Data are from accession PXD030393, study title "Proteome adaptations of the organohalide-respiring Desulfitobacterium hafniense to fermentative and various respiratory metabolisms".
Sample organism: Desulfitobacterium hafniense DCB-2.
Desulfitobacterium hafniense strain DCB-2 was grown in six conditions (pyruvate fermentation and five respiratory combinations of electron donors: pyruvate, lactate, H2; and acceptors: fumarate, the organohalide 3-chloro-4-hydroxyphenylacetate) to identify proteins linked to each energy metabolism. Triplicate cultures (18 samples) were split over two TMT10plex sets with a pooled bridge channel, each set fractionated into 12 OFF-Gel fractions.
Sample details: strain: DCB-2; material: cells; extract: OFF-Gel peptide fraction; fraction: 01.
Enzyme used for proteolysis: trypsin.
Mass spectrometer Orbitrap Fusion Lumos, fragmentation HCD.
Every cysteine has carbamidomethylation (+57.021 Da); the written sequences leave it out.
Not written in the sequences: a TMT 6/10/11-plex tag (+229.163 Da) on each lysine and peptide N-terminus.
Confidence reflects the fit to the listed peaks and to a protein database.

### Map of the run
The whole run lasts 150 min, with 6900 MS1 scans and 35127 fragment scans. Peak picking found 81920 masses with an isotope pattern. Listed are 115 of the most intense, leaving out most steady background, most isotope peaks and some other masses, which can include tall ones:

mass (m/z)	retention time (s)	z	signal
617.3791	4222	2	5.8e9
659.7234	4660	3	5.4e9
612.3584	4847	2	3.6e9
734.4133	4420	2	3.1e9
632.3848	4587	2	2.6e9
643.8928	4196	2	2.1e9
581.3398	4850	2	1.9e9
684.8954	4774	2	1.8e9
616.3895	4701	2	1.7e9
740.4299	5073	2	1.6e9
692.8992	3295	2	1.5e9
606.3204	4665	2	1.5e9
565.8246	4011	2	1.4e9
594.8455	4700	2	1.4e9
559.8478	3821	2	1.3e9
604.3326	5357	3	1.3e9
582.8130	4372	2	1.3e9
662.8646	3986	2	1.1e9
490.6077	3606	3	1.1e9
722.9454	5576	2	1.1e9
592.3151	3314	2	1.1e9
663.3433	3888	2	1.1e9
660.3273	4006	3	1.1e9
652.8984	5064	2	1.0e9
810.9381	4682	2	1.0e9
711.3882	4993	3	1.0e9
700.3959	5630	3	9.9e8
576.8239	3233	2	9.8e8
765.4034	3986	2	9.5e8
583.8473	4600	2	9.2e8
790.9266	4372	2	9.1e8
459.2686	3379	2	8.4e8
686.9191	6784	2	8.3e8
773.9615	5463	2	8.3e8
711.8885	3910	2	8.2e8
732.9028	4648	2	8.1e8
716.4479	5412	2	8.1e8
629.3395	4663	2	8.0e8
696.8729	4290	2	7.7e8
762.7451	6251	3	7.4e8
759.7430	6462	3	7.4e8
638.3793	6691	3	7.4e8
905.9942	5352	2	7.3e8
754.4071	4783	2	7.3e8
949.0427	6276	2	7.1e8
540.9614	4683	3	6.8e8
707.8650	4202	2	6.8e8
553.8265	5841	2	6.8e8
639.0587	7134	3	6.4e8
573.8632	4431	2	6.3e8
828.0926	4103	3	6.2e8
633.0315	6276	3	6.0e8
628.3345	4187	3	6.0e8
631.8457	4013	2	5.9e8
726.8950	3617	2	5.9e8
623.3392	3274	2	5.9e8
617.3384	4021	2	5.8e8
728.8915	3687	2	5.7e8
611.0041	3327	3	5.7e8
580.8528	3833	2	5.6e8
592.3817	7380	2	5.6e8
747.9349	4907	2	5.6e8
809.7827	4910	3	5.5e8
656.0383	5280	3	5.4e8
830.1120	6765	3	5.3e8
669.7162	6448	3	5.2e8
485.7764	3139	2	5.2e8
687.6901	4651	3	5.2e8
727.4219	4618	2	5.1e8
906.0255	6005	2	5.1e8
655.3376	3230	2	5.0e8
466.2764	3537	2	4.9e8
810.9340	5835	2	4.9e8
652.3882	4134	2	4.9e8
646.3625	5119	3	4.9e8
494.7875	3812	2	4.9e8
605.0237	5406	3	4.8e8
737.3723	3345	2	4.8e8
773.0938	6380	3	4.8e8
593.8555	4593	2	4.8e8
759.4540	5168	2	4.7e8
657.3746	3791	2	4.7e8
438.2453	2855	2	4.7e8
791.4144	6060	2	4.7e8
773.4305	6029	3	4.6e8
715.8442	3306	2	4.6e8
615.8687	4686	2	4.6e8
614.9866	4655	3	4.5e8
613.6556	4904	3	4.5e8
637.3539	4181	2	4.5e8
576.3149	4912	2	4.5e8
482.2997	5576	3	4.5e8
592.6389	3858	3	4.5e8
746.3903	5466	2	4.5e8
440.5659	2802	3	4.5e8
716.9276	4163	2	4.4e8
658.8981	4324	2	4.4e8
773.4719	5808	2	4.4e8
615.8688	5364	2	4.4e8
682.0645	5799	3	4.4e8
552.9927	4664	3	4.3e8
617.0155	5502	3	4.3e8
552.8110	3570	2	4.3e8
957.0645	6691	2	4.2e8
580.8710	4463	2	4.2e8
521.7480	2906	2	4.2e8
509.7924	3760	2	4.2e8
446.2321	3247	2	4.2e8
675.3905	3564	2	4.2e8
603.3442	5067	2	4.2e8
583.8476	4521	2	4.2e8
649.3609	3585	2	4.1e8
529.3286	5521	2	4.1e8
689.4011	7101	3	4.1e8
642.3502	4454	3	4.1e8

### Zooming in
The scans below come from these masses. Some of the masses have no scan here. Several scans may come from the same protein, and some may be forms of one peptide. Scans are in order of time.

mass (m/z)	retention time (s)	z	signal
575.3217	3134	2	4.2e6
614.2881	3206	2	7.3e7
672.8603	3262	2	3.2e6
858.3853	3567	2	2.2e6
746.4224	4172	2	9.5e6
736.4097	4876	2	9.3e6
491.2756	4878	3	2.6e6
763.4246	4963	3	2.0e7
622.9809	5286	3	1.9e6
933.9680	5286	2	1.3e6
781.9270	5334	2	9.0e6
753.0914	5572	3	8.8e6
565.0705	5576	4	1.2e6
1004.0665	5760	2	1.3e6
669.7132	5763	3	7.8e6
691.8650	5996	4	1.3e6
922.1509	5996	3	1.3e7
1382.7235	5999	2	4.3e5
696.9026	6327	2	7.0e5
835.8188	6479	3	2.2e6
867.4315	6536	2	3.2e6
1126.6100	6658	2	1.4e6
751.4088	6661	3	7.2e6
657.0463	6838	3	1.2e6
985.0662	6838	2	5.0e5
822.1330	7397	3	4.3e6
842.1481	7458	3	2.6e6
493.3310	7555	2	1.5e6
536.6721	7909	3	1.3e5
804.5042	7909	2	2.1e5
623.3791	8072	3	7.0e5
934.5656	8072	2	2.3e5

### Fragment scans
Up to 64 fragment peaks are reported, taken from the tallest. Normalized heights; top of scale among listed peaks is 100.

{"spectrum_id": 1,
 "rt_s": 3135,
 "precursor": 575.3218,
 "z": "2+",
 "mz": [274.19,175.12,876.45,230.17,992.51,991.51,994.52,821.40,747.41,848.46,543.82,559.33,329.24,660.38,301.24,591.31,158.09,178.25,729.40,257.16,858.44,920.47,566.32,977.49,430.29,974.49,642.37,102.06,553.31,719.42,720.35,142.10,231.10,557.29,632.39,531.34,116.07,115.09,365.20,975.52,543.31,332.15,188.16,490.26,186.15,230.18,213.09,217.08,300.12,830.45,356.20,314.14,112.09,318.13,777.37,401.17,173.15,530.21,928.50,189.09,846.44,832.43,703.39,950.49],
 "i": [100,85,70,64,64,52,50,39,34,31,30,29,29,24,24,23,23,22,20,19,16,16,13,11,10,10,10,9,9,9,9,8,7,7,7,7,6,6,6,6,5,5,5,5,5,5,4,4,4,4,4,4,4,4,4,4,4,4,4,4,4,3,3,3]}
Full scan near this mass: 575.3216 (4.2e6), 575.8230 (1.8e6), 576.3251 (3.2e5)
Assignments:
175.12	y1 +R
274.19	y2 +V
490.26	y4 +SE
591.31	y5 +T
720.35	y6 +E
821.40	y7 +T
329.24	b1 +V
430.29	b2 +T
559.33	b3 +E
660.38	b4 +T
747.41	b5 +S
876.45	b6 +E
975.52	b7 +V
158.09	y1-NH3
257.16	y2-NH3
642.37	b4-H2O
729.40	b5-H2O
858.44	b6-H2O
301.24	a1
531.34	a3
632.39	a4
719.42	a5
848.46	a6
566.32	prec-H2O 2+
189.09	internal-TS
213.09	internal-TE-H2O
217.08	internal-SE
231.10	internal-TE
300.12	internal-ETS-H2O
314.14	internal-TET-H2O
318.13	internal-ETS
332.15	internal-TET
102.06	imm(E)
112.09	imm(R-NH3)
230.17	tag ion
Interpretation: VTETSEVR (99%)
From: Acetolactate synthase (Dhaf_2482, B8FU96)

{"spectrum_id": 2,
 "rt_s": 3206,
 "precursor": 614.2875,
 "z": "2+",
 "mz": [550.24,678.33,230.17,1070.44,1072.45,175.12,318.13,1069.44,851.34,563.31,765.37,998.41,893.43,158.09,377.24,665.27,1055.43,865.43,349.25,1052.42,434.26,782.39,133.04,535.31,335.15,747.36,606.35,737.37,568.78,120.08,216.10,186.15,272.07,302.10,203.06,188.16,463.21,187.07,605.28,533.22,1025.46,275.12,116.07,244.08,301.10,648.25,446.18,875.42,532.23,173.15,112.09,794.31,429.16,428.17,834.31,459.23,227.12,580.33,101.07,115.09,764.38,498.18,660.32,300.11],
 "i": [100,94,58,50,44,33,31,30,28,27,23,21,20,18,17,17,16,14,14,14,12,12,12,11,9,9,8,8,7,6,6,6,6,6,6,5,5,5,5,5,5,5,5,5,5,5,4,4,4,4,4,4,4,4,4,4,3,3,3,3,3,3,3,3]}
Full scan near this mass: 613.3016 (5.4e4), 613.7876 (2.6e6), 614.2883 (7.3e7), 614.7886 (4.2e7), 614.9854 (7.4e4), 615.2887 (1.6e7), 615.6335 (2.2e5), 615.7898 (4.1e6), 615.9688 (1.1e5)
Assignments:
175.12	y1 +R
335.15	y2 +C
463.21	y3 +Q
550.24	y4 +S
665.27	y5 +D
794.31	y6 +E
851.34	y7 +G
377.24	b1 +F
434.26	b2 +G
563.31	b3 +E
678.33	b4 +D
765.37	b5 +S
893.43	b6 +Q
158.09	y1-NH3
318.13	y2-NH3
446.18	y3-NH3
532.23	y4-H2O
533.22	y4-NH3
648.25	y5-NH3
834.31	y7-NH3
660.32	b4-H2O
747.36	b5-H2O
875.42	b6-H2O
349.25	a1
535.31	a3
737.37	a5
865.43	a6
605.28	prec-H2O 2+
187.07	internal-GE
216.10	internal-SQ
302.10	internal-GED
101.07	imm(Q)
112.09	imm(R-NH3)
120.08	imm(F)
133.04	imm(C(cam))
230.17	tag ion
Interpretation: FGEDSQCR (99%)
From: PurM-like N-terminal domain-containing protein (Dhaf_3890, B8FSB8)

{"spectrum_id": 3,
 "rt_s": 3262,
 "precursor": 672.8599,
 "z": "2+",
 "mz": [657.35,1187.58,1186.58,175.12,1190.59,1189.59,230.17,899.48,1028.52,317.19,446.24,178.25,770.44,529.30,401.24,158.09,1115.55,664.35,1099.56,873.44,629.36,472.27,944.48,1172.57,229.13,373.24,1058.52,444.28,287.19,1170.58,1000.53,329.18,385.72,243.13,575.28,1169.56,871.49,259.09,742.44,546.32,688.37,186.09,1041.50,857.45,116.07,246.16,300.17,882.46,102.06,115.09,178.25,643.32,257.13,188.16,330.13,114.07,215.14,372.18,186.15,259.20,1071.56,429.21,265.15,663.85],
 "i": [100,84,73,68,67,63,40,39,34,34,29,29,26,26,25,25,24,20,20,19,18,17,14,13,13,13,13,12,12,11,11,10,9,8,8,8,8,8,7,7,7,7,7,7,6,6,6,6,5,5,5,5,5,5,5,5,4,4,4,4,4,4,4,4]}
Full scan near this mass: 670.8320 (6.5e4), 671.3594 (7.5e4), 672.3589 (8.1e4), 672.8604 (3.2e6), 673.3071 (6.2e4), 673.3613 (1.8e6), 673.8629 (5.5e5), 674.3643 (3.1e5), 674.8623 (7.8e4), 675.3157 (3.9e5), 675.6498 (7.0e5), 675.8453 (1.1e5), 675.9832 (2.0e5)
Assignments:
175.12	y1 +R
246.16	y2 +A
317.19	y3 +A
446.24	y4 +E
575.28	y5 +E
688.37	y6 +I
873.44	y8 +GQ
944.48	y9 +A
1058.52	y10 +N
287.19	b1 +G
401.24	b2 +N
472.27	b3 +A
529.30	b4 +G
657.35	b5 +Q
770.44	b6 +I
899.48	b7 +E
1028.52	b8 +E
1099.56	b9 +A
158.09	y1-NH3
229.13	y2-NH3
300.17	y3-NH3
429.21	y4-NH3
1041.50	y10-NH3
882.46	b7-NH3
259.20	a1
373.24	a2
444.28	a3
629.36	a5
742.44	a6
871.49	a7
1000.53	a8
1071.56	a9
663.85	prec-H2O 2+
664.35	prec-NH3 2+
186.09	internal-NA
215.14	internal-IE-CO
243.13	internal-IE
257.13	internal-AGQ
259.09	internal-EE
330.13	internal-EEA
372.18	internal-IEE
102.06	imm(E)
230.17	tag ion
Interpretation: GNAGQIEEAAR (99%)
From: Acetolactate synthase (Dhaf_2482, B8FU96)

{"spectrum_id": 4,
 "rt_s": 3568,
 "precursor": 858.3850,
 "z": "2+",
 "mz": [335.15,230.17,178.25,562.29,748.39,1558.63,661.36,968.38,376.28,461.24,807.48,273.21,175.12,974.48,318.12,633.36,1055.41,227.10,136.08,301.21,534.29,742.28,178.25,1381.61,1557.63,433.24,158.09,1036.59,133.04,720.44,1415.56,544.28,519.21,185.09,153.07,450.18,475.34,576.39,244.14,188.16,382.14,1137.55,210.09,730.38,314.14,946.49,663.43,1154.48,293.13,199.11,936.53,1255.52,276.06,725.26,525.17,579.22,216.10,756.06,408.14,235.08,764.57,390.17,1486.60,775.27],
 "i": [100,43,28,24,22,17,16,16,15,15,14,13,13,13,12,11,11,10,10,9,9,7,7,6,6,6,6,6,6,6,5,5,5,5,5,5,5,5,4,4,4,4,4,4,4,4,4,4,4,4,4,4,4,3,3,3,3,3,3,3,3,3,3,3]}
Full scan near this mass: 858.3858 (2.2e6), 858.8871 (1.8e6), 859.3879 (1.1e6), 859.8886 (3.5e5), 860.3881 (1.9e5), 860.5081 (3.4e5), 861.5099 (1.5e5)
Assignments:
175.12	y1 +R
335.15	y2 +C
450.18	y3 +D
579.22	y4 +E
742.28	y5 +Y
968.38	y7 +PE
1055.41	y8 +S
1154.48	y9 +V
1255.52	y10 +T
1415.56	y11 +C
301.21	b1 +A
461.24	b2 +C
562.29	b3 +T
661.36	b4 +V
748.39	b5 +S
974.48	b7 +PE
1137.55	b8 +Y
1381.61	b10 +ED
158.09	y1-NH3
318.12	y2-NH3
725.26	y5-NH3
519.21	y8-H2O 2+
544.28	b3-H2O
730.38	b5-H2O
273.21	a1
433.24	a2
534.29	a3
633.36	a4
946.49	a7
185.09	internal-SP
199.11	internal-PE-CO
227.10	internal-PE
276.06	internal-DC
314.14	internal-SPE
390.17	internal-PEY
408.14	internal-YED
133.04	imm(C(cam))
136.08	imm(Y)
230.17	tag ion
Interpretation: ACTVSPEYEDCR (99%)
From: Pyridinium-3,5-bisthiocarboxylic acid mononucleotide nickel insertion protein (larC, B8G2K7)

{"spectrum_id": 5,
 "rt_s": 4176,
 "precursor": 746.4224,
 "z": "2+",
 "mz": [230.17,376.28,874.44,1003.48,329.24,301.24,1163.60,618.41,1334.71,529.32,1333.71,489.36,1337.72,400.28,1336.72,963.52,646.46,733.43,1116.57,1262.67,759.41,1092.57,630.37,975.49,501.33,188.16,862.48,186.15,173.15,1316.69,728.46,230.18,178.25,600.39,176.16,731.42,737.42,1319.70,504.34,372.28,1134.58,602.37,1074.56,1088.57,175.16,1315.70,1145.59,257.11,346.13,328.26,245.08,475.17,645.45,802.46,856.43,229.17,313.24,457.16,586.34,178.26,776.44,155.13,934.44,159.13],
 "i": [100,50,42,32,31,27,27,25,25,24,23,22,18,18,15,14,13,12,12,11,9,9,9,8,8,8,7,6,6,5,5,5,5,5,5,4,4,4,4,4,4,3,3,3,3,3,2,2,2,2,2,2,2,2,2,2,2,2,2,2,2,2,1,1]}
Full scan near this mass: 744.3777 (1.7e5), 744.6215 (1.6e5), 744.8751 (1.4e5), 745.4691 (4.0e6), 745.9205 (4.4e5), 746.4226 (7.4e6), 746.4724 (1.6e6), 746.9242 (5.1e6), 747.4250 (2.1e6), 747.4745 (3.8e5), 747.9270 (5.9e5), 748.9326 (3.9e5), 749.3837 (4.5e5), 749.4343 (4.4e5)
Assignments:
376.28	y1 +K
489.36	y2 +I
618.41	y3 +E
733.43	y4 +D
862.48	y5 +E
963.52	y6 +T
1092.57	y7 +E
1163.60	y8 +A
329.24	b1 +V
400.28	b2 +A
529.32	b3 +E
630.37	b4 +T
759.41	b5 +E
874.44	b6 +D
1003.48	b7 +E
1116.57	b8 +I
600.39	y3-H2O
1074.56	y7-H2O
1145.59	y8-H2O
856.43	b6-H2O
301.24	a1
372.28	a2
501.33	a3
602.37	a4
731.42	a5
975.49	a7
1088.57	a8
737.42	prec-H2O 2+
245.08	internal-ED
346.13	internal-TED
475.17	internal-ETED
230.17	tag ion
Interpretation: VAETEDEIK (99%)
From: 5-methylthioadenosine/S-adenosylhomocysteine deaminase (mtaD, B8FRL9)

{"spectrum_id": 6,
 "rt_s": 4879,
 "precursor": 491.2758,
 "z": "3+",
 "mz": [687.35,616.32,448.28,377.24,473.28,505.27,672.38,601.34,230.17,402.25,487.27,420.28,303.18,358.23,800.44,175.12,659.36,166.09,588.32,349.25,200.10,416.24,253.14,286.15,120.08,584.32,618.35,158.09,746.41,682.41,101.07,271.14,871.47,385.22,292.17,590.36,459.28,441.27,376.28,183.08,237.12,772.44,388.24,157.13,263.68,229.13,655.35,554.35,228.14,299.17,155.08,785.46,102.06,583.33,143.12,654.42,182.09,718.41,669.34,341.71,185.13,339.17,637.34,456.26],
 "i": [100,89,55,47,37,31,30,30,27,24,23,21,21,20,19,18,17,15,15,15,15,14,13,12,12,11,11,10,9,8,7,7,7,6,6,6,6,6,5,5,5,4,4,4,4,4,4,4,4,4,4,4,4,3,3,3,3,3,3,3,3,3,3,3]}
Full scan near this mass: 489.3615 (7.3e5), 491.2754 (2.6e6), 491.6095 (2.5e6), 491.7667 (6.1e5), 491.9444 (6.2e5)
Assignments:
175.12	y1 +R
303.18	y3 +GA
402.25	y4 +V
473.28	y5 +A
601.34	y6 +Q
672.38	y7 +A
785.46	y8 +L
416.24	b2 +GE
487.27	b3 +A
616.32	b4 +E
687.35	b5 +A
800.44	b6 +L
871.47	b7 +A
158.09	y1-NH3
229.13	y2-NH3
286.15	y3-NH3
385.22	y4-NH3
456.26	y5-NH3
584.32	y6-NH3
655.35	y7-NH3
669.34	b5-H2O
388.24	a2
459.28	a3
588.32	a4
659.36	a5
772.44	a6
157.13	internal-AL-CO
185.13	internal-AL
200.10	internal-AQ
228.14	internal-AVG
271.14	internal-AQA
299.17	internal-QAV
101.07	imm(Q)
102.06	imm(E)
230.17	tag ion
Interpretation: GEAEALAQAVGAR (99%)
From: PurM-like N-terminal domain-containing protein (Dhaf_3890, B8FSB8)

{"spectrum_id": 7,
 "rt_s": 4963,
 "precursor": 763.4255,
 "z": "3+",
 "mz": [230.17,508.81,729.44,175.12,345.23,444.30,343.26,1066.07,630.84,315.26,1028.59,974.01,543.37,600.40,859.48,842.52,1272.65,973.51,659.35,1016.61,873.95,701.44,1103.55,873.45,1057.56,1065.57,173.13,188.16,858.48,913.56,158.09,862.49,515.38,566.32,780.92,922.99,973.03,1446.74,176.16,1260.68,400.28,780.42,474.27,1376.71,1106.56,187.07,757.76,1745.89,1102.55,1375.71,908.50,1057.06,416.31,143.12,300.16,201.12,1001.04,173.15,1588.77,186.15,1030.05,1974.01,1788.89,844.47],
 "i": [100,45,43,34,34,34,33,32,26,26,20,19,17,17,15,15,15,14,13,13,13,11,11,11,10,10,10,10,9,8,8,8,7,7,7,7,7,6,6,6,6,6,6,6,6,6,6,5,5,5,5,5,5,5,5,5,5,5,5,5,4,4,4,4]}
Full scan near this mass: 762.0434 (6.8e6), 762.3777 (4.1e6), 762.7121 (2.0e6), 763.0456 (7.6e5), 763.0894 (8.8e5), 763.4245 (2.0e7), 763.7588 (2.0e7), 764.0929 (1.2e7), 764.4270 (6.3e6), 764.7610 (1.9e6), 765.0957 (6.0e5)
Assignments:
175.12	y1 +R
345.23	y3 +GI
474.27	y4 +E
659.35	y6 +GQ
1016.61	y7 +K
508.81	y7 2+
566.32	y8 2+ +D
1260.68	y9 +E
630.84	y9 2+
1375.71	y10 +D
1446.74	y11 +A
780.42	y12 2+ +L
1745.89	y14 +GE
873.45	y14 2+
922.99	y15 2+ +V
973.51	y16 2+ +T
343.26	b1 +L
444.30	b2 +T
543.37	b3 +V
600.40	b4 +G
729.44	b5 +E
842.52	b6 +L
913.56	b7 +A
1028.59	b8 +D
1272.65	b10 +ED
1001.04	b15 2+
158.09	y1-NH3
315.26	a1
416.31	a2
515.38	a3
701.44	a5
757.76	prec-NH3 3+
173.13	internal-TV-CO
187.07	internal-GE
201.12	internal-TV
300.16	internal-GEL
230.17	tag ion
780.92	y12 2+ iso1
873.95	y14 2+ iso1
974.01	y16 2+ iso1
1376.71	y10 iso1
Interpretation: LTVGELADEDKGQEGIR (99%)
From: Pyridinium-3,5-bisthiocarboxylic acid mononucleotide nickel insertion protein (larC, B8G2K7)

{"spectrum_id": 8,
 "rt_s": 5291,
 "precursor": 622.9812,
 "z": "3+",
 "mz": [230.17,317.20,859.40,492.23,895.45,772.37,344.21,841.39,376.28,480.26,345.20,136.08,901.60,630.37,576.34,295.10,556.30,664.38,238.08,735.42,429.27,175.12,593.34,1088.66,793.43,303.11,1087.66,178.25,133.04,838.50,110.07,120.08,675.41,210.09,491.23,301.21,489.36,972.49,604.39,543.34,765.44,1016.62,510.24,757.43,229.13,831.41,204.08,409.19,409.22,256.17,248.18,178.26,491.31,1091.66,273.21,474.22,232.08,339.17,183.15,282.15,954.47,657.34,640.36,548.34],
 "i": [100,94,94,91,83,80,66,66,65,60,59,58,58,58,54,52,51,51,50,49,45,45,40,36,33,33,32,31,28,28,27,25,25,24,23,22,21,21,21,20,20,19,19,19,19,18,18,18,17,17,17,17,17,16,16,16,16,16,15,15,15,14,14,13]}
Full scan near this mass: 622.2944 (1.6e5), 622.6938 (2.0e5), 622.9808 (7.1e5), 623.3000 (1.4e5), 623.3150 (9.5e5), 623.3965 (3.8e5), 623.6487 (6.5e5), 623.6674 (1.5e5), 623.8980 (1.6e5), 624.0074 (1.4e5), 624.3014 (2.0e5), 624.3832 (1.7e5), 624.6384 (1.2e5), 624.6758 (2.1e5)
Assignments:
175.12	y1 +R
409.22	y3 +YA
480.26	y4 +A
593.34	y5 +I
664.38	y6 +A
735.42	y7 +A
895.45	y8 +C
344.21	b1 +N
556.30	b3 +PD
657.34	b4 +T
772.37	b5 +D
859.40	b6 +S
972.49	b7 +I
229.13	y2-NH3
841.39	b6-H2O
954.47	b7-H2O
831.41	a6
256.17	internal-AAI
303.11	internal-CAA
133.04	imm(C(cam))
136.08	imm(Y)
230.17	tag ion
Interpretation: NPDTDSICAAIAYAR (99%)
From: inorganic diphosphatase (Dhaf_1515, B8FP42)

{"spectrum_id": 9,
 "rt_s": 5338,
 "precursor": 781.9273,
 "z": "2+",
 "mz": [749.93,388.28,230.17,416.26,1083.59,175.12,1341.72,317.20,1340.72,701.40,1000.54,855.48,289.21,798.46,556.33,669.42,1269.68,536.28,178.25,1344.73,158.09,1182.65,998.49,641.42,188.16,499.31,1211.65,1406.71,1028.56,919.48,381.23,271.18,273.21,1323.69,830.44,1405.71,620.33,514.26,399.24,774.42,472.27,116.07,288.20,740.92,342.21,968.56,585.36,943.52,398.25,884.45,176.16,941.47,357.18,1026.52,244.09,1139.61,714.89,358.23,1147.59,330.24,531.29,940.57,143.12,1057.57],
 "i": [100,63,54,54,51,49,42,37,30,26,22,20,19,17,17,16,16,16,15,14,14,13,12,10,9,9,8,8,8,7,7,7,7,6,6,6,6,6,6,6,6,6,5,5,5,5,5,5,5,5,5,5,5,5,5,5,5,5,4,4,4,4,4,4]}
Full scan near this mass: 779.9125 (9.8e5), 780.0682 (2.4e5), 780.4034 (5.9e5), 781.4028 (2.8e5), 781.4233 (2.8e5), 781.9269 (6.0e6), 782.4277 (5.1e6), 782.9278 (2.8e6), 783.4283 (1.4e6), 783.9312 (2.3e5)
Assignments:
175.12	y1 +R
288.20	y2 +L
531.29	y4 +DQ
701.40	y6 +GL
830.44	y7 +E
943.52	y8 +L
1000.54	y9 +G
317.20	b1 +S
620.33	b4 +VM[+15.9949]G
919.48	b7 +LEG
1147.59	b9 +LD
158.09	y1-NH3
271.18	y2-NH3
398.25	y3-H2O
399.24	y3-NH3
514.26	y4-NH3
1083.59	y10-CH4SO
1182.65	y11-CH4SO
499.31	b3-CH4SO
556.33	b4-CH4SO
669.42	b5-CH4SO
798.46	b6-CH4SO
855.48	b7-CH4SO
968.56	b8-CH4SO
1211.65	b10-CH4SO
289.21	a1
388.28	a2
749.93	prec-CH4SO 2+
357.18	internal-LDQ
230.17	tag ion
Interpretation: SVM[+15.9949]GLEGLDQLR (99%)
From: inorganic diphosphatase (Dhaf_1515, B8FP42)

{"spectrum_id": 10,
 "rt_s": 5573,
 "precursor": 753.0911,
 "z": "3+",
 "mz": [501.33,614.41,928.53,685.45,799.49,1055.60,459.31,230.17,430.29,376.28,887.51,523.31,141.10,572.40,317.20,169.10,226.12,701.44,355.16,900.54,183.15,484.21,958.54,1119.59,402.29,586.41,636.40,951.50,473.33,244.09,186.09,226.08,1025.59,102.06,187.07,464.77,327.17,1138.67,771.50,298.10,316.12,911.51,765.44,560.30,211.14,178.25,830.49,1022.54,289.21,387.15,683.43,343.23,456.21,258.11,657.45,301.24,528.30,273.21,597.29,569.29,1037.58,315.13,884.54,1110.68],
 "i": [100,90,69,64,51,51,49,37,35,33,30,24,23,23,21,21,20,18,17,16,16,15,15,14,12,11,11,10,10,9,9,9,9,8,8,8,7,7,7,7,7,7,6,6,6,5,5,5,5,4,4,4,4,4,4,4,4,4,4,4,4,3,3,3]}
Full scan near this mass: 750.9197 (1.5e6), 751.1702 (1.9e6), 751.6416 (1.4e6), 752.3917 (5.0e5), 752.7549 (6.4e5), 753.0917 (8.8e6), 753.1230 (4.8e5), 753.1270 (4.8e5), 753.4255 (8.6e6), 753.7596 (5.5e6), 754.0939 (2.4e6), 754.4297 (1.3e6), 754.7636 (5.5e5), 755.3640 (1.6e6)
Assignments:
376.28	y1 +K
523.31	y2 +M[+15.9949]
636.40	y3 +I
765.44	y4 +E
951.50	y6 +GE
1022.54	y7 +A
1119.59	y8 +P
560.30	y8 2+
317.20	b1 +S
430.29	b2 +I
501.33	b3 +A
614.41	b4 +I
685.45	b5 +A
799.49	b6 +N
928.53	b7 +E
1025.59	b8 +P
1138.67	b9 +L
459.31	y2-CH4SO
572.40	y3-CH4SO
701.44	y4-CH4SO
830.49	y5-CH4SO
887.51	y6-CH4SO
958.54	y7-CH4SO
1055.60	y8-CH4SO
528.30	y8-CH4SO 2+
911.51	b7-NH3
289.21	a1
402.29	a2
473.33	a3
586.41	a4
657.45	a5
771.50	a6
900.54	a7
1110.68	a9
141.10	internal-PA-CO
169.10	internal-PA
183.15	internal-PL-CO
186.09	internal-AN
187.07	internal-GE
211.14	internal-PL
226.08	internal-NE-H2O
226.12	internal-PAG
244.09	internal-NE
258.11	internal-AGE
298.10	internal-GEE-H2O
315.13	internal-ANE
316.12	internal-GEE
355.16	internal-PAGE
387.15	internal-AGEE
484.21	internal-PAGEE
597.29	internal-PAGEEI
102.06	imm(E)
230.17	tag ion
Interpretation: SIAIANEPLPAGEEIM[+15.9949]K (99%)
From: PurM-like N-terminal domain-containing protein (Dhaf_3890, B8FSB8)

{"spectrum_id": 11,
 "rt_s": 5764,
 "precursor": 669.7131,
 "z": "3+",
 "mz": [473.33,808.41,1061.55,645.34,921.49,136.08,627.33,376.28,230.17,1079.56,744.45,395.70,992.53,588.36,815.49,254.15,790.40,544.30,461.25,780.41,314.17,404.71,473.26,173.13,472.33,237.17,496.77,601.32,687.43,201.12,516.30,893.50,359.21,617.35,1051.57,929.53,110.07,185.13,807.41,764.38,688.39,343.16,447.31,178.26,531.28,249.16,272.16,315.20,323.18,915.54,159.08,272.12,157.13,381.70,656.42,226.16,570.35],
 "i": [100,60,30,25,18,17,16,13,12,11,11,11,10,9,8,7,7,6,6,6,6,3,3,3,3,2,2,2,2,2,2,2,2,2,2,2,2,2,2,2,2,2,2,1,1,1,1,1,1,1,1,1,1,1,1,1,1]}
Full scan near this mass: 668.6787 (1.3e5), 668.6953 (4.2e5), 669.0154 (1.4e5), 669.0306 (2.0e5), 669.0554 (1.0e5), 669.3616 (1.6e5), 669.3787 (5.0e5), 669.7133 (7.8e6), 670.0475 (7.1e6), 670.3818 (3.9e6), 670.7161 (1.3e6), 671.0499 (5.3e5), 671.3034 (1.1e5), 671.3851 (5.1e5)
Assignments:
376.28	y1 +K
473.33	y2 +P
237.17	y2 2+
588.36	y3 +D
687.43	y4 +V
744.45	y5 +G
815.49	y6 +A
359.21	b1 +E
473.26	b2 +N
544.30	b3 +A
645.34	b4 +T
808.41	b5 +Y
921.49	b6 +L
992.53	b7 +A
1079.56	b8 +S
570.35	y3-H2O
627.33	b4-H2O
790.40	b5-H2O
1061.55	b8-H2O
516.30	a3
617.35	a4
780.41	a5
893.50	a6
1051.57	a8
157.13	internal-LA-CO
159.08	internal-AS
173.13	internal-SI-CO
185.13	internal-LA
201.12	internal-SI
254.15	internal-LAS-H2O
272.12	internal-GVD
272.16	internal-LAS
343.16	internal-AGVD
136.08	imm(Y)
230.17	tag ion
Interpretation: ENATYLASIAGVDPK (99%)
From: inorganic diphosphatase (Dhaf_1515, B8FP42)

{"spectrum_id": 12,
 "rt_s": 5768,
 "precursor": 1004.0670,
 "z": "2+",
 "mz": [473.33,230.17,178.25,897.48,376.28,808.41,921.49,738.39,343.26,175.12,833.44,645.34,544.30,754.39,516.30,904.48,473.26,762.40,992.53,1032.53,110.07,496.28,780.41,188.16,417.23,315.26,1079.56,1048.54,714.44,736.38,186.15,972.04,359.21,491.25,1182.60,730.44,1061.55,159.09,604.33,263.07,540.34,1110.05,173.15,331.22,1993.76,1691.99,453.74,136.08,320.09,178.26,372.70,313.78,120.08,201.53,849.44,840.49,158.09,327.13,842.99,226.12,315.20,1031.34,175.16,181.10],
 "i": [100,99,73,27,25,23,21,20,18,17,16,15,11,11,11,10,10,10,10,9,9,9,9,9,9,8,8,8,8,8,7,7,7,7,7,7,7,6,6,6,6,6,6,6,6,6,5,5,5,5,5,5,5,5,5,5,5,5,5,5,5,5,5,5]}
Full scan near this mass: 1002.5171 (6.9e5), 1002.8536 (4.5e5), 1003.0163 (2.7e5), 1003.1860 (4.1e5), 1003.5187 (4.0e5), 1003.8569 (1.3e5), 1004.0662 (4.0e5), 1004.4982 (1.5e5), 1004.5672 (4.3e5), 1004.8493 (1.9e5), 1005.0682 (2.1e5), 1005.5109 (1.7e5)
The same neutral mass as scan 11, in a different charge state and at about the same time. The peaks in common include scan 11's b3, b4, b5, b6, b7, b8, y1 and y2.
Assignments:
376.28	y1 +K
473.33	y2 +P
359.21	b1 +E
473.26	b2 +N
544.30	b3 +A
645.34	b4 +T
808.41	b5 +Y
921.49	b6 +L
992.53	b7 +A
1079.56	b8 +S
1061.55	b8-H2O
331.22	a1
516.30	a3
780.41	a5
136.08	imm(Y)
230.17	tag ion
Interpretation: ENATYLASIAGVDPK (99%)
From: inorganic diphosphatase (Dhaf_1515, B8FP42)

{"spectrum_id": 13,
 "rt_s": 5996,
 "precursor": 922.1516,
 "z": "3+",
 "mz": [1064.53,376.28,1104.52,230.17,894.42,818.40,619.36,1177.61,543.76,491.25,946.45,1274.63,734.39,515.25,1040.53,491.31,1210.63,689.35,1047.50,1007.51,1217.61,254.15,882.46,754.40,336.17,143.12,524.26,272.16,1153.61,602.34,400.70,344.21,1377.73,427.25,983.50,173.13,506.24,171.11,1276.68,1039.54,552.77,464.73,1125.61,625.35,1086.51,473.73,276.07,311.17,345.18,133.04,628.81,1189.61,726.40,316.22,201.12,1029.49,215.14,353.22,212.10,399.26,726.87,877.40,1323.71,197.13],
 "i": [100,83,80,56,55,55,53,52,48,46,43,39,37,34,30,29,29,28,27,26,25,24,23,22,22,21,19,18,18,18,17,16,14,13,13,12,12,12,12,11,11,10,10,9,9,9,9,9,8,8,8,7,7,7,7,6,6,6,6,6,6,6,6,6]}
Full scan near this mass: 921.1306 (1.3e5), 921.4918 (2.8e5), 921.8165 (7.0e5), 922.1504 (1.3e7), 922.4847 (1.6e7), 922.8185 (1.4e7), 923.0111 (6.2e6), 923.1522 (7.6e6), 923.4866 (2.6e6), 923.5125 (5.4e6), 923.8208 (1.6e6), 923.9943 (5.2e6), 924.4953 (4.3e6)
Assignments:
376.28	y1 +K
491.31	y2 +D
619.36	y3 +Q
734.39	y4 +D
894.42	y5 +C
1007.51	y6 +L
1064.53	y7 +G
1177.61	y8 +I
1276.68	y9 +V
1377.73	y10 +T
344.21	b1 +N
491.25	b2 +M[+15.9949]
689.35	b4 +PT
818.40	b5 +E
946.45	b6 +Q
1047.50	b7 +T
1104.52	b8 +G
1217.61	b9 +L
1274.63	b10 +G
602.34	y3-NH3
877.40	y5-NH3
524.26	y7-NH3 2+
427.25	b2-CH4SO
625.35	b4-CH4SO
754.40	b5-CH4SO
882.46	b6-CH4SO
983.50	b7-CH4SO
1029.49	b7-H2O
1040.53	b8-CH4SO
1086.51	b8-H2O
1153.61	b9-CH4SO
1210.63	b10-CH4SO
1323.71	b11-CH4SO
316.22	a1
1189.61	a9
143.12	internal-GL-CO
171.11	internal-GL
173.13	internal-TV-CO
197.13	internal-IT-H2O
201.12	internal-TV
215.14	internal-IT
254.15	internal-TGL-H2O
272.16	internal-TGL
276.07	internal-CD
133.04	imm(C(cam))
230.17	tag ion
Interpretation: NM[+15.9949]PTEQTGLGITVIGLCDQDK (99%)
From: PurM-like N-terminal domain-containing protein (Dhaf_3890, B8FSB8)

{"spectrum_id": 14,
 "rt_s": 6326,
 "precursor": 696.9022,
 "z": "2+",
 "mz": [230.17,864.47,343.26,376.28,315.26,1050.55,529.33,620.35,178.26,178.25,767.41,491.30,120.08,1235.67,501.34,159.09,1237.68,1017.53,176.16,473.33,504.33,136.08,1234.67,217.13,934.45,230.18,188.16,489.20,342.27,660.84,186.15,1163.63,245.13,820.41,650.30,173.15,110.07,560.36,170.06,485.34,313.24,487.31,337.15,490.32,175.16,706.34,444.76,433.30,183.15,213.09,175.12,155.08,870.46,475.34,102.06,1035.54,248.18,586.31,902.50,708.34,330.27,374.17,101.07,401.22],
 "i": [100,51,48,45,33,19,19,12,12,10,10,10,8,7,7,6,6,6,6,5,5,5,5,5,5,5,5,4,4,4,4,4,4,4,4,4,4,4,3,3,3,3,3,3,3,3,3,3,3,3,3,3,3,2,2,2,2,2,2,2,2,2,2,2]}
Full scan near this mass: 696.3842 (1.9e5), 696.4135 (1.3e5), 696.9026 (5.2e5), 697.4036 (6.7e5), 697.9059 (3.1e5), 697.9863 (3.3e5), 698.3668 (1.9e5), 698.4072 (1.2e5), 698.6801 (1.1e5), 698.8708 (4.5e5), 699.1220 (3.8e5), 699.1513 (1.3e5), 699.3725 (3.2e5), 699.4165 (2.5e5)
Assignments:
376.28	y1 +K
491.30	y2 +D
620.35	y3 +E
767.41	y4 +F
864.47	y5 +P
1050.55	y6 +W
343.26	b1 +I
529.33	b2 +W
902.50	b5 +PFE
1017.53	b6 +D
315.26	a1
501.34	a2
217.13	internal-PF-CO
245.13	internal-PF
374.17	internal-PFE
489.20	internal-PFED
102.06	imm(E)
120.08	imm(F)
159.09	imm(W)
230.17	tag ion
Interpretation: IWPFEDK (99%)
From: 5-methylthioadenosine/S-adenosylhomocysteine deaminase (mtaD, B8FRL9)

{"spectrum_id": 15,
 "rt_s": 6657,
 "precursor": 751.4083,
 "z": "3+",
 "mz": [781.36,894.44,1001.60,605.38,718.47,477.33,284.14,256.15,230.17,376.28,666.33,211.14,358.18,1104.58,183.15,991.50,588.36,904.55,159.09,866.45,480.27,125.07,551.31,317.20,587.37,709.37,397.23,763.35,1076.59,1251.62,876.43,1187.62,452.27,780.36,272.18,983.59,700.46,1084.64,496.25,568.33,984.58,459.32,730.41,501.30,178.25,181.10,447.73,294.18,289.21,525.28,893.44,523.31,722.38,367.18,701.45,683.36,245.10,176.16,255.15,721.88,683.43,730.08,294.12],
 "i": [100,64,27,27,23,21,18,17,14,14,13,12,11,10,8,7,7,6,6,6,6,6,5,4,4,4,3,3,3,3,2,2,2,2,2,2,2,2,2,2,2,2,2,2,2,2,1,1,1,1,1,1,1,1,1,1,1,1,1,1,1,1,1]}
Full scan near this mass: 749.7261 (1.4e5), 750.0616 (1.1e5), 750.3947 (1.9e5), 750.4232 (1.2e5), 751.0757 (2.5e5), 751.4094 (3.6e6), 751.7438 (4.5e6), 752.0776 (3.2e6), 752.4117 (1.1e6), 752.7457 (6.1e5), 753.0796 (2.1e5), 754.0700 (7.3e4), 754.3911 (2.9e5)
Assignments:
376.28	y1 +K
477.33	y2 +T
605.38	y3 +Q
718.47	y4 +L
904.55	y5 +W
1001.60	y6 +P
501.30	y6 2+
317.20	b1 +S
480.27	b2 +Y
551.31	b3 +A
666.33	b4 +D
781.36	b5 +D
894.44	b6 +L
991.50	b7 +P
1104.58	b8 +L
1251.62	b9 +M[+15.9949]
459.32	y2-H2O
587.37	y3-H2O
588.36	y3-NH3
700.46	y4-H2O
701.45	y4-NH3
983.59	y6-H2O
984.58	y6-NH3
1084.64	y7-CH4SO
763.35	b5-H2O
876.43	b6-H2O
1187.62	b9-CH4SO
289.21	a1
452.27	a2
523.31	a3
866.45	a6
1076.59	a8
730.08	prec-CH4SO 3+
183.15	internal-LP-CO
211.14	internal-LP
245.10	internal-M[+15.9949]P
256.15	internal-PW-CO
284.14	internal-PW
358.18	internal-PLM[+15.9949]
397.23	internal-PWL
525.28	internal-PWLQ
159.09	imm(W)
230.17	tag ion
730.41	prec-CH4SO 3+ iso1
Interpretation: SYADDLPLM[+15.9949]PWLQTK (99%)
From: 5-methylthioadenosine/S-adenosylhomocysteine deaminase (mtaD, B8FRL9)

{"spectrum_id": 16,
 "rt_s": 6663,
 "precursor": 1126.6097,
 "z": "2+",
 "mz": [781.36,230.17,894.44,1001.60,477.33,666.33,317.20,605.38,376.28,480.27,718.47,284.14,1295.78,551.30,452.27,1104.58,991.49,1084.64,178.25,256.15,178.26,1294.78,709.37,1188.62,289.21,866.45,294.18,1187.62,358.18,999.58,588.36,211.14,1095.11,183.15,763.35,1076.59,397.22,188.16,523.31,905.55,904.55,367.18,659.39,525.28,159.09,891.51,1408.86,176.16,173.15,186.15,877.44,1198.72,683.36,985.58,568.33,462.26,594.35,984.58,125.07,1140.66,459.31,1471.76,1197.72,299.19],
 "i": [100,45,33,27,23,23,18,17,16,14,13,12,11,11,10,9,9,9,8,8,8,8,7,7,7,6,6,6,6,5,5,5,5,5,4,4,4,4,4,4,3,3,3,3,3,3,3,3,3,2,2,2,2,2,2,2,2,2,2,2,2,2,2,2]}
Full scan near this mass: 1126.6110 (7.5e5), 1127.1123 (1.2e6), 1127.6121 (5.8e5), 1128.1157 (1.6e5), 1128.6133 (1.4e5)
Same neutral mass as scan 15, in a different charge state and at about the same time. The peaks in common include that scan's b7, b8, y1, y2, y3, y4, y5 and y6.
Assignments:
376.28	y1 +K
477.33	y2 +T
605.38	y3 +Q
718.47	y4 +L
904.55	y5 +W
1001.60	y6 +P
317.20	b1 +S
480.27	b2 +Y
551.30	b3 +A
666.33	b4 +D
781.36	b5 +D
894.44	b6 +L
991.49	b7 +P
1104.58	b8 +L
459.31	y2-H2O
588.36	y3-NH3
984.58	y6-NH3
1084.64	y7-CH4SO
1197.72	y8-CH4SO
1294.78	y9-CH4SO
462.26	b2-H2O
763.35	b5-H2O
1187.62	b9-CH4SO
289.21	a1
452.27	a2
523.31	a3
866.45	a6
1076.59	a8
183.15	internal-LP-CO
211.14	internal-LP
256.15	internal-PW-CO
284.14	internal-PW
358.18	internal-PLM[+15.9949]
397.22	internal-PWL
525.28	internal-PWLQ
159.09	imm(W)
230.17	tag ion
905.55	y5 iso1
985.58	y6-NH3 iso1
1188.62	b9-CH4SO iso1
1198.72	y8-CH4SO iso1
1295.78	y9-CH4SO iso1
Interpretation: SYADDLPLM[+15.9949]PWLQTK (99%)
From: 5-methylthioadenosine/S-adenosylhomocysteine deaminase (mtaD, B8FRL9)

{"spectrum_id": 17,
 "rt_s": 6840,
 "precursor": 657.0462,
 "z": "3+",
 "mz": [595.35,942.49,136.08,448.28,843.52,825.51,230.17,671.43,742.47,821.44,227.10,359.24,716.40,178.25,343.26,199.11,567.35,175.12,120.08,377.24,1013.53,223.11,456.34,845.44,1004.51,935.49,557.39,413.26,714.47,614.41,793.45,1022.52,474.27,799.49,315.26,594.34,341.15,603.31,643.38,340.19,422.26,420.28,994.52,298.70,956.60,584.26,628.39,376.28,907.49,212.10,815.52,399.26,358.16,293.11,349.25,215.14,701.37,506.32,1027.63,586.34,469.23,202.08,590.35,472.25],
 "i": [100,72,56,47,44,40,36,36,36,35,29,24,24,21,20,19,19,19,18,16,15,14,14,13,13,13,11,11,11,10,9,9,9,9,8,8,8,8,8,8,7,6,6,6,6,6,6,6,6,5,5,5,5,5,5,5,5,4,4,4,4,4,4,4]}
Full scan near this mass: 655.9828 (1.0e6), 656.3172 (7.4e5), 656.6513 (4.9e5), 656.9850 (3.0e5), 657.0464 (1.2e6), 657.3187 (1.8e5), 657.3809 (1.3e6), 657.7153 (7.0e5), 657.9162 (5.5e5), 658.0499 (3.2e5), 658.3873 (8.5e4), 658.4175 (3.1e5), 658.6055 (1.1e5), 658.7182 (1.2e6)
Assignments:
175.12	y1 +R
359.24	y3 +LA
474.27	y4 +D
603.31	y5 +E
716.40	y6 +L
845.44	y7 +E
942.49	y8 +P
1013.53	y9 +A
343.26	b1 +I
456.34	b2 +L
557.39	b3 +T
614.41	b4 +G
671.43	b5 +G
742.47	b6 +A
843.52	b7 +T
956.60	b8 +L
1027.63	b9 +A
825.51	b7-H2O
315.26	a1
714.47	a6
815.52	a7
340.19	internal-PEL
358.16	internal-LED
469.23	internal-PELE
584.26	internal-PELED
230.17	tag ion
Interpretation: ILTGGATLAPELEDLAR (99%)
From: inorganic diphosphatase (Dhaf_1515, B8FP42)

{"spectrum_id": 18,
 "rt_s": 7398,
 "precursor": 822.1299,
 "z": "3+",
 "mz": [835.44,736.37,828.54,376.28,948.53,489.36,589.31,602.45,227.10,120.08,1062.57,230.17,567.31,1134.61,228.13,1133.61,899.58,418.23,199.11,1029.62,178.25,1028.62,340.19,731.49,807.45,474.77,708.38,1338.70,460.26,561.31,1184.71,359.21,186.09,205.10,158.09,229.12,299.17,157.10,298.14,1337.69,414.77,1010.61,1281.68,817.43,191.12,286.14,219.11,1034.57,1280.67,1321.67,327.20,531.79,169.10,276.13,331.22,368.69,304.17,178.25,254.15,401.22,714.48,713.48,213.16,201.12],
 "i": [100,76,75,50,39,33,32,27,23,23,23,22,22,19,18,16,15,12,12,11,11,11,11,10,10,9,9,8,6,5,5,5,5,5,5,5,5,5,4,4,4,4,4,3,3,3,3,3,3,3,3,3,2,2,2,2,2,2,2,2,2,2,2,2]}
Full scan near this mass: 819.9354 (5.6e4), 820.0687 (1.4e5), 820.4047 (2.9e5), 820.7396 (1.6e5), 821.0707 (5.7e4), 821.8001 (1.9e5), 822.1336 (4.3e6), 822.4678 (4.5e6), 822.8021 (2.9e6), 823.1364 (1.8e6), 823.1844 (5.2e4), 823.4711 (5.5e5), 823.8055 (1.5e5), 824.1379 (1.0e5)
Assignments:
376.28	y1 +K
489.36	y2 +L
602.45	y3 +L
731.49	y4 +E
828.54	y5 +P
414.77	y5 2+
899.58	y6 +A
1028.62	y7 +E
1184.71	y9 +GV
359.21	b1 +E
460.26	b2 +T
589.31	b3 +E
736.37	b4 +F
835.44	b5 +V
948.53	b6 +L
1062.57	b7 +N
1133.61	b8 +A
1280.67	b9 +F
1337.69	b10 +G
713.48	y4-H2O
1010.61	y7-H2O
817.43	b5-H2O
331.22	a1
561.31	a3
708.38	a4
807.45	a5
1034.57	a7
157.10	internal-GV
158.09	internal-NA-CO
169.10	internal-AP
186.09	internal-NA
191.12	internal-AF-CO
199.11	internal-PE-CO
201.12	internal-VE-CO
205.10	internal-FG
213.16	internal-VL
219.11	internal-AF
227.10	internal-PE
228.13	internal-LN
229.12	internal-VE
276.13	internal-AFG
286.14	internal-GVE
298.14	internal-EAP
299.17	internal-LNA
304.17	internal-FGV
327.20	internal-VLN
340.19	internal-PEL
120.08	imm(F)
230.17	tag ion
1029.62	y7 iso1
1134.61	b8 iso1
1281.68	b9 iso1
Interpretation: ETEFVLNAFGVEAPELLK (99%)
From: inorganic diphosphatase (Dhaf_1515, B8FP42)

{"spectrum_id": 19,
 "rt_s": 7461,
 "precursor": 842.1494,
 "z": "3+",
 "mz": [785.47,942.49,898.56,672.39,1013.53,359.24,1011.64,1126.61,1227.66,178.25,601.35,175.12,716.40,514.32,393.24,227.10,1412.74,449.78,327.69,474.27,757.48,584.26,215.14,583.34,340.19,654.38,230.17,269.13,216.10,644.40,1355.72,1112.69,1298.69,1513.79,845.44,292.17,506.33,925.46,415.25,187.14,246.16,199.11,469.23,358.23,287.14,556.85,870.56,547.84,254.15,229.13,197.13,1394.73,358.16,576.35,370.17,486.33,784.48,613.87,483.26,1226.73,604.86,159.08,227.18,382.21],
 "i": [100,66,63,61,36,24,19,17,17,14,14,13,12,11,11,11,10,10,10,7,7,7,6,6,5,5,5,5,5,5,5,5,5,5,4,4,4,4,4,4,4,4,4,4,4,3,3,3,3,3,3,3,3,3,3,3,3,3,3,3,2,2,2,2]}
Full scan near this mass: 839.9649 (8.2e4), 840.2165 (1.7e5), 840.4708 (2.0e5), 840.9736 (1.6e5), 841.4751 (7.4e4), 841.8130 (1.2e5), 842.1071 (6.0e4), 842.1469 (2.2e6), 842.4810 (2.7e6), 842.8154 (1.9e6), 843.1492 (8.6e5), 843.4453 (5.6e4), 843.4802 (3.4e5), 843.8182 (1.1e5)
Against scan 17, the neutral mass is about 555.31 Da heavier. The peaks in common include that scan's y1, y3, y4, y6, y7, y8 and y9. Shifted by that mass: that scan's b1 to 898.56 (b7 here), b2 to 1011.64 (b8 here), b3 to 1112.69 (b9 here), b5 to 1226.73 (b11 here).
Assignments:
175.12	y1 +R
246.16	y2 +A
359.24	y3 +L
474.27	y4 +D
716.40	y6 +LE
845.44	y7 +E
942.49	y8 +P
1013.53	y9 +A
1126.61	y10 +L
1227.66	y11 +T
1298.69	y12 +A
1355.72	y13 +G
1412.74	y14 +G
1513.79	y15 +T
358.23	b1 +Q
415.25	b2 +G
514.32	b3 +V
601.35	b4 +S
672.39	b5 +A
785.47	b6 +L
898.56	b7 +I
1011.64	b8 +L
1112.69	b9 +T
1226.73	b11 +GG
229.13	y2-NH3
925.46	y8-NH3
1394.73	y14-H2O
583.34	b4-H2O
654.38	b5-H2O
486.33	a3
644.40	a5
757.48	a6
870.56	a7
159.08	internal-SA
187.14	internal-LT-CO
197.13	internal-LT-H2O
199.11	internal-PE-CO
215.14	internal-LT
216.10	internal-TGG
227.10	internal-PE
227.18	internal-LI
287.14	internal-TGGA
340.19	internal-PEL
358.16	internal-LED
469.23	internal-PELE
584.26	internal-PELED
230.17	tag ion
Interpretation: QGVSALILTGGATLAPELEDLAR (99%)
From: inorganic diphosphatase (Dhaf_1515, B8FP42)

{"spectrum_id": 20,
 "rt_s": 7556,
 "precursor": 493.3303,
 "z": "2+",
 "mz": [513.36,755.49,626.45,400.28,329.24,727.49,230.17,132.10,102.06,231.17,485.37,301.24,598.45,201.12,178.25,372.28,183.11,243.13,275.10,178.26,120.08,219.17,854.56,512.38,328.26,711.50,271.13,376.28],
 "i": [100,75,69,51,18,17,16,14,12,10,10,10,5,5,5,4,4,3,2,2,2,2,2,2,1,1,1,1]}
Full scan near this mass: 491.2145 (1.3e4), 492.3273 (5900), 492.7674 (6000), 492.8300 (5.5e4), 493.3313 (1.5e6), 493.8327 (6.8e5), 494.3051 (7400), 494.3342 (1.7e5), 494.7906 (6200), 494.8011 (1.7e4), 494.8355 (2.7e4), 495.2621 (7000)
Assignments:
132.10	y1 +L
231.17	y2 +V
329.24	b1 +V
400.28	b2 +A
513.36	b3 +L
626.45	b4 +L
755.49	b5 +E
854.56	b6 +V
301.24	a1
372.28	a2
485.37	a3
598.45	a4
727.49	a5
243.13	internal-LE
102.06	imm(E)
230.17	tag ion
Interpretation: VALLEVL (95%)
From: PurM-like N-terminal domain-containing protein (Dhaf_3890, B8FSB8)

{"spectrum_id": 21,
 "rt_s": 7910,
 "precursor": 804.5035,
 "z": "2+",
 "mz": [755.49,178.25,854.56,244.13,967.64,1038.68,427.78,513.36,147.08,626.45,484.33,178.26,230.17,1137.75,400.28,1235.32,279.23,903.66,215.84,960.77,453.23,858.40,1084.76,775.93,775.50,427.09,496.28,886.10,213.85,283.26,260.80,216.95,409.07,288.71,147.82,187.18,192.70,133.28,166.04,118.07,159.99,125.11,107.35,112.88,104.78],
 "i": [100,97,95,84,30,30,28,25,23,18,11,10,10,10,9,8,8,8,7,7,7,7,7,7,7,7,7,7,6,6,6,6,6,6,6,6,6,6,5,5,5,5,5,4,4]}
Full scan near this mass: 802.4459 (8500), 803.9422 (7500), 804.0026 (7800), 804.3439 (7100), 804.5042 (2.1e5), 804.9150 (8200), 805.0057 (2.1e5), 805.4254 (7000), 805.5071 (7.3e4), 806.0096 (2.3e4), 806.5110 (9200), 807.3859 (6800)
Relative to scan 20, the neutral mass is about 622.35 Da heavier. Recurring here: that scan's b2, b3, b4, b5 and b6.
Assignments:
147.08	y1 +Q
244.13	y2 +P
400.28	b2 +VA
513.36	b3 +L
626.45	b4 +L
755.49	b5 +E
854.56	b6 +V
967.64	b7 +L
1038.68	b8 +A
1137.75	b9 +V
230.17	tag ion
Interpretation: VALLEVLAVGAVPQ (99%)
From: PurM-like N-terminal domain-containing protein (Dhaf_3890, B8FSB8)

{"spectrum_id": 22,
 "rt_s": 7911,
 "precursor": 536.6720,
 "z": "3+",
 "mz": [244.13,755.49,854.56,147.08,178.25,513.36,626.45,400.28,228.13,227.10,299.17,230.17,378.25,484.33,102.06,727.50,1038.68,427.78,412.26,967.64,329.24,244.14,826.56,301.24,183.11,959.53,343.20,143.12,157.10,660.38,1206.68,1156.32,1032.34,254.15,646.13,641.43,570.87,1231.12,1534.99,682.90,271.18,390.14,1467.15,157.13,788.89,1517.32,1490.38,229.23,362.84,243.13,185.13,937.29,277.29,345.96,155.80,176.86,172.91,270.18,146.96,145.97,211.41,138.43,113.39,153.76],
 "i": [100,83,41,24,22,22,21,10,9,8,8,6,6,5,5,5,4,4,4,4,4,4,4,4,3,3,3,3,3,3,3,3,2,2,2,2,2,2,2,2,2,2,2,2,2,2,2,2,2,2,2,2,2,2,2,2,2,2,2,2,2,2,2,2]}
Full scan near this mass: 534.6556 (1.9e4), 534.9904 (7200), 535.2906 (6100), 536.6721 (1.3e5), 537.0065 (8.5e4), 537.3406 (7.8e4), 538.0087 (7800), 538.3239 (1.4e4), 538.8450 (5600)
Same neutral mass as scan 21, at another charge and at about the same time. Shared peaks include scan 21's b3, b4, b5, b6, b7, b8, y1 and y2.
Assignments:
147.08	y1 +Q
244.13	y2 +P
343.20	y3 +V
329.24	b1 +V
400.28	b2 +A
513.36	b3 +L
626.45	b4 +L
755.49	b5 +E
854.56	b6 +V
967.64	b7 +L
1038.68	b8 +A
227.10	y2-NH3
301.24	a1
727.50	a5
826.56	a6
157.10	internal-VG
157.13	internal-AL-CO
185.13	internal-AL
228.13	internal-AVG
243.13	internal-LE
299.17	internal-AVGA
102.06	imm(E)
230.17	tag ion
Interpretation: VALLEVLAVGAVPQ (99%)
From: PurM-like N-terminal domain-containing protein (Dhaf_3890, B8FSB8)

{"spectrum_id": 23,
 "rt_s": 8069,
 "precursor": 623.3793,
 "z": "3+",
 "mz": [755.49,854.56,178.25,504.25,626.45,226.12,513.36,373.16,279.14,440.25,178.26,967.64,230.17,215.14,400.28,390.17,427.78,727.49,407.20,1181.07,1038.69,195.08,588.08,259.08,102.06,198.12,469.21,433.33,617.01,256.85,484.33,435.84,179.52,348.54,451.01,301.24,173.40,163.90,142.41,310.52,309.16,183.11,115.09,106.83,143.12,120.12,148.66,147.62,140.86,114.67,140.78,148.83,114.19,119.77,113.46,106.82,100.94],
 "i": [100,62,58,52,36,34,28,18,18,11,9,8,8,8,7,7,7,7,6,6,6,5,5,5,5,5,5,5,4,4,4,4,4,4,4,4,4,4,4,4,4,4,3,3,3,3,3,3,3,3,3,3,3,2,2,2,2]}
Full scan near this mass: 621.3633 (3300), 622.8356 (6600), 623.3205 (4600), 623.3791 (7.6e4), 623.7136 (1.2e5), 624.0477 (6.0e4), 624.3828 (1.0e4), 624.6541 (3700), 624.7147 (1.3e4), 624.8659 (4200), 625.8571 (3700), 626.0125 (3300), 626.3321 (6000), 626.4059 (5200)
Compared with scan 22, the neutral mass is about 260.12 Da heavier. The peaks in common include scan 22's b2, b3, b4, b5, b6, b7 and b8. Shifted by that mass: scan 22's y1 to 407.20 (y3 here), y2 to 504.25 (y4 here).
Assignments:
279.14	y2 +M[+15.9949]L
407.20	y3 +Q
504.25	y4 +P
400.28	b2 +VA
513.36	b3 +L
626.45	b4 +L
755.49	b5 +E
854.56	b6 +V
967.64	b7 +L
1038.69	b8 +A
215.14	y2-CH4SO
390.17	y3-NH3
440.25	y4-CH4SO
301.24	a1
727.49	a5
198.12	internal-PQ-CO
226.12	internal-PQ
373.16	internal-PQM[+15.9949]
102.06	imm(E)
230.17	tag ion
Interpretation: VALLEVLAVGAVPQM[+15.9949]L (99%)
From: PurM-like N-terminal domain-containing protein (Dhaf_3890, B8FSB8)

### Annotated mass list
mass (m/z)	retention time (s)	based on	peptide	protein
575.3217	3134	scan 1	VTETSEVR	Acetolactate synthase (B8FU96)
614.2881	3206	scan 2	FGEDSQCR	PurM-like N-terminal domain-containing protein (B8FSB8)
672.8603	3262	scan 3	GNAGQIEEAAR	Acetolactate synthase (B8FU96)
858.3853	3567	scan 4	ACTVSPEYEDCR	larC
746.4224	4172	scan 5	VAETEDEIK	mtaD
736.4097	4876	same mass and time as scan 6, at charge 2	GEAEALAQAVGAR	PurM-like N-terminal domain-containing protein (B8FSB8)
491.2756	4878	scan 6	GEAEALAQAVGAR	PurM-like N-terminal domain-containing protein (B8FSB8)
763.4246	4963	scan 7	LTVGELADEDKGQEGIR	larC
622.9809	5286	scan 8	NPDTDSICAAIAYAR	inorganic diphosphatase (B8FP42)
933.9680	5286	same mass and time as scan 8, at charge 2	NPDTDSICAAIAYAR	inorganic diphosphatase (B8FP42)
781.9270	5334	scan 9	SVM[+15.9949]GLEGLDQLR	inorganic diphosphatase (B8FP42)
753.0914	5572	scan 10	SIAIANEPLPAGEEIM[+15.9949]K	PurM-like N-terminal domain-containing protein (B8FSB8)
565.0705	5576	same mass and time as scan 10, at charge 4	SIAIANEPLPAGEEIM[+15.9949]K	PurM-like N-terminal domain-containing protein (B8FSB8)
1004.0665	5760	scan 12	ENATYLASIAGVDPK	inorganic diphosphatase (B8FP42)
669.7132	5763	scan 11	ENATYLASIAGVDPK	inorganic diphosphatase (B8FP42)
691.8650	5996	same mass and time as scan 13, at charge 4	NM[+15.9949]PTEQTGLGITVIGLCDQDK	PurM-like N-terminal domain-containing protein (B8FSB8)
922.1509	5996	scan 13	NM[+15.9949]PTEQTGLGITVIGLCDQDK	PurM-like N-terminal domain-containing protein (B8FSB8)
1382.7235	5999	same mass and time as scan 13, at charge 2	NM[+15.9949]PTEQTGLGITVIGLCDQDK	PurM-like N-terminal domain-containing protein (B8FSB8)
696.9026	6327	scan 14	IWPFEDK	mtaD
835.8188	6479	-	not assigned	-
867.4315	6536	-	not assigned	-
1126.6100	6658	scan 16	SYADDLPLM[+15.9949]PWLQTK	mtaD
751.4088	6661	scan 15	SYADDLPLM[+15.9949]PWLQTK	mtaD
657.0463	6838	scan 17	ILTGGATLAPELEDLAR	inorganic diphosphatase (B8FP42)
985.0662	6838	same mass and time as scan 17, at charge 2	ILTGGATLAPELEDLAR	inorganic diphosphatase (B8FP42)
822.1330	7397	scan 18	ETEFVLNAFGVEAPELLK	inorganic diphosphatase (B8FP42)
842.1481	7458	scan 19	QGVSALILTGGATLAPELEDLAR	inorganic diphosphatase (B8FP42)
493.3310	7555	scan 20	VALLEVL	PurM-like N-terminal domain-containing protein (B8FSB8)
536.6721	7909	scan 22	VALLEVLAVGAVPQ	PurM-like N-terminal domain-containing protein (B8FSB8)
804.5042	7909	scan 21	VALLEVLAVGAVPQ	PurM-like N-terminal domain-containing protein (B8FSB8)
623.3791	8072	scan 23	VALLEVLAVGAVPQM[+15.9949]L	PurM-like N-terminal domain-containing protein (B8FSB8)
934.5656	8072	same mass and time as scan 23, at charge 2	VALLEVLAVGAVPQM[+15.9949]L	PurM-like N-terminal domain-containing protein (B8FSB8)

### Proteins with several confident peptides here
- Scans 1 and 3: 2 peptides of Acetolactate synthase (Dhaf_2482, B8FU96). These scans cover residues 195-205 and 513-520 of its 561 residues.
- Scans 2, 6, 10, 13, 20, 21, 22 and 23: 7 peptides of PurM-like N-terminal domain-containing protein (Dhaf_3890, B8FSB8). These scans cover residues 51-83, 106-126 and 186-206 of its 257 residues.
- Scans 4 and 7: 2 peptides of Pyridinium-3,5-bisthiocarboxylic acid mononucleotide nickel insertion protein (larC, B8G2K7). These scans cover residues 232-248 and 358-369 of its 402 residues.
- Scans 5, 14, 15 and 16: 3 peptides of 5-methylthioadenosine/S-adenosylhomocysteine deaminase (mtaD, B8FRL9). These scans cover residues 76-97 and 213-221 of its 431 residues.
- Scans 8, 9, 11, 12, 17, 18 and 19: 6 peptides of inorganic diphosphatase (Dhaf_1515, B8FP42). These scans cover residues 12-26, 47-64, 199-221, 399-413 and 455-466 of its 544 residues.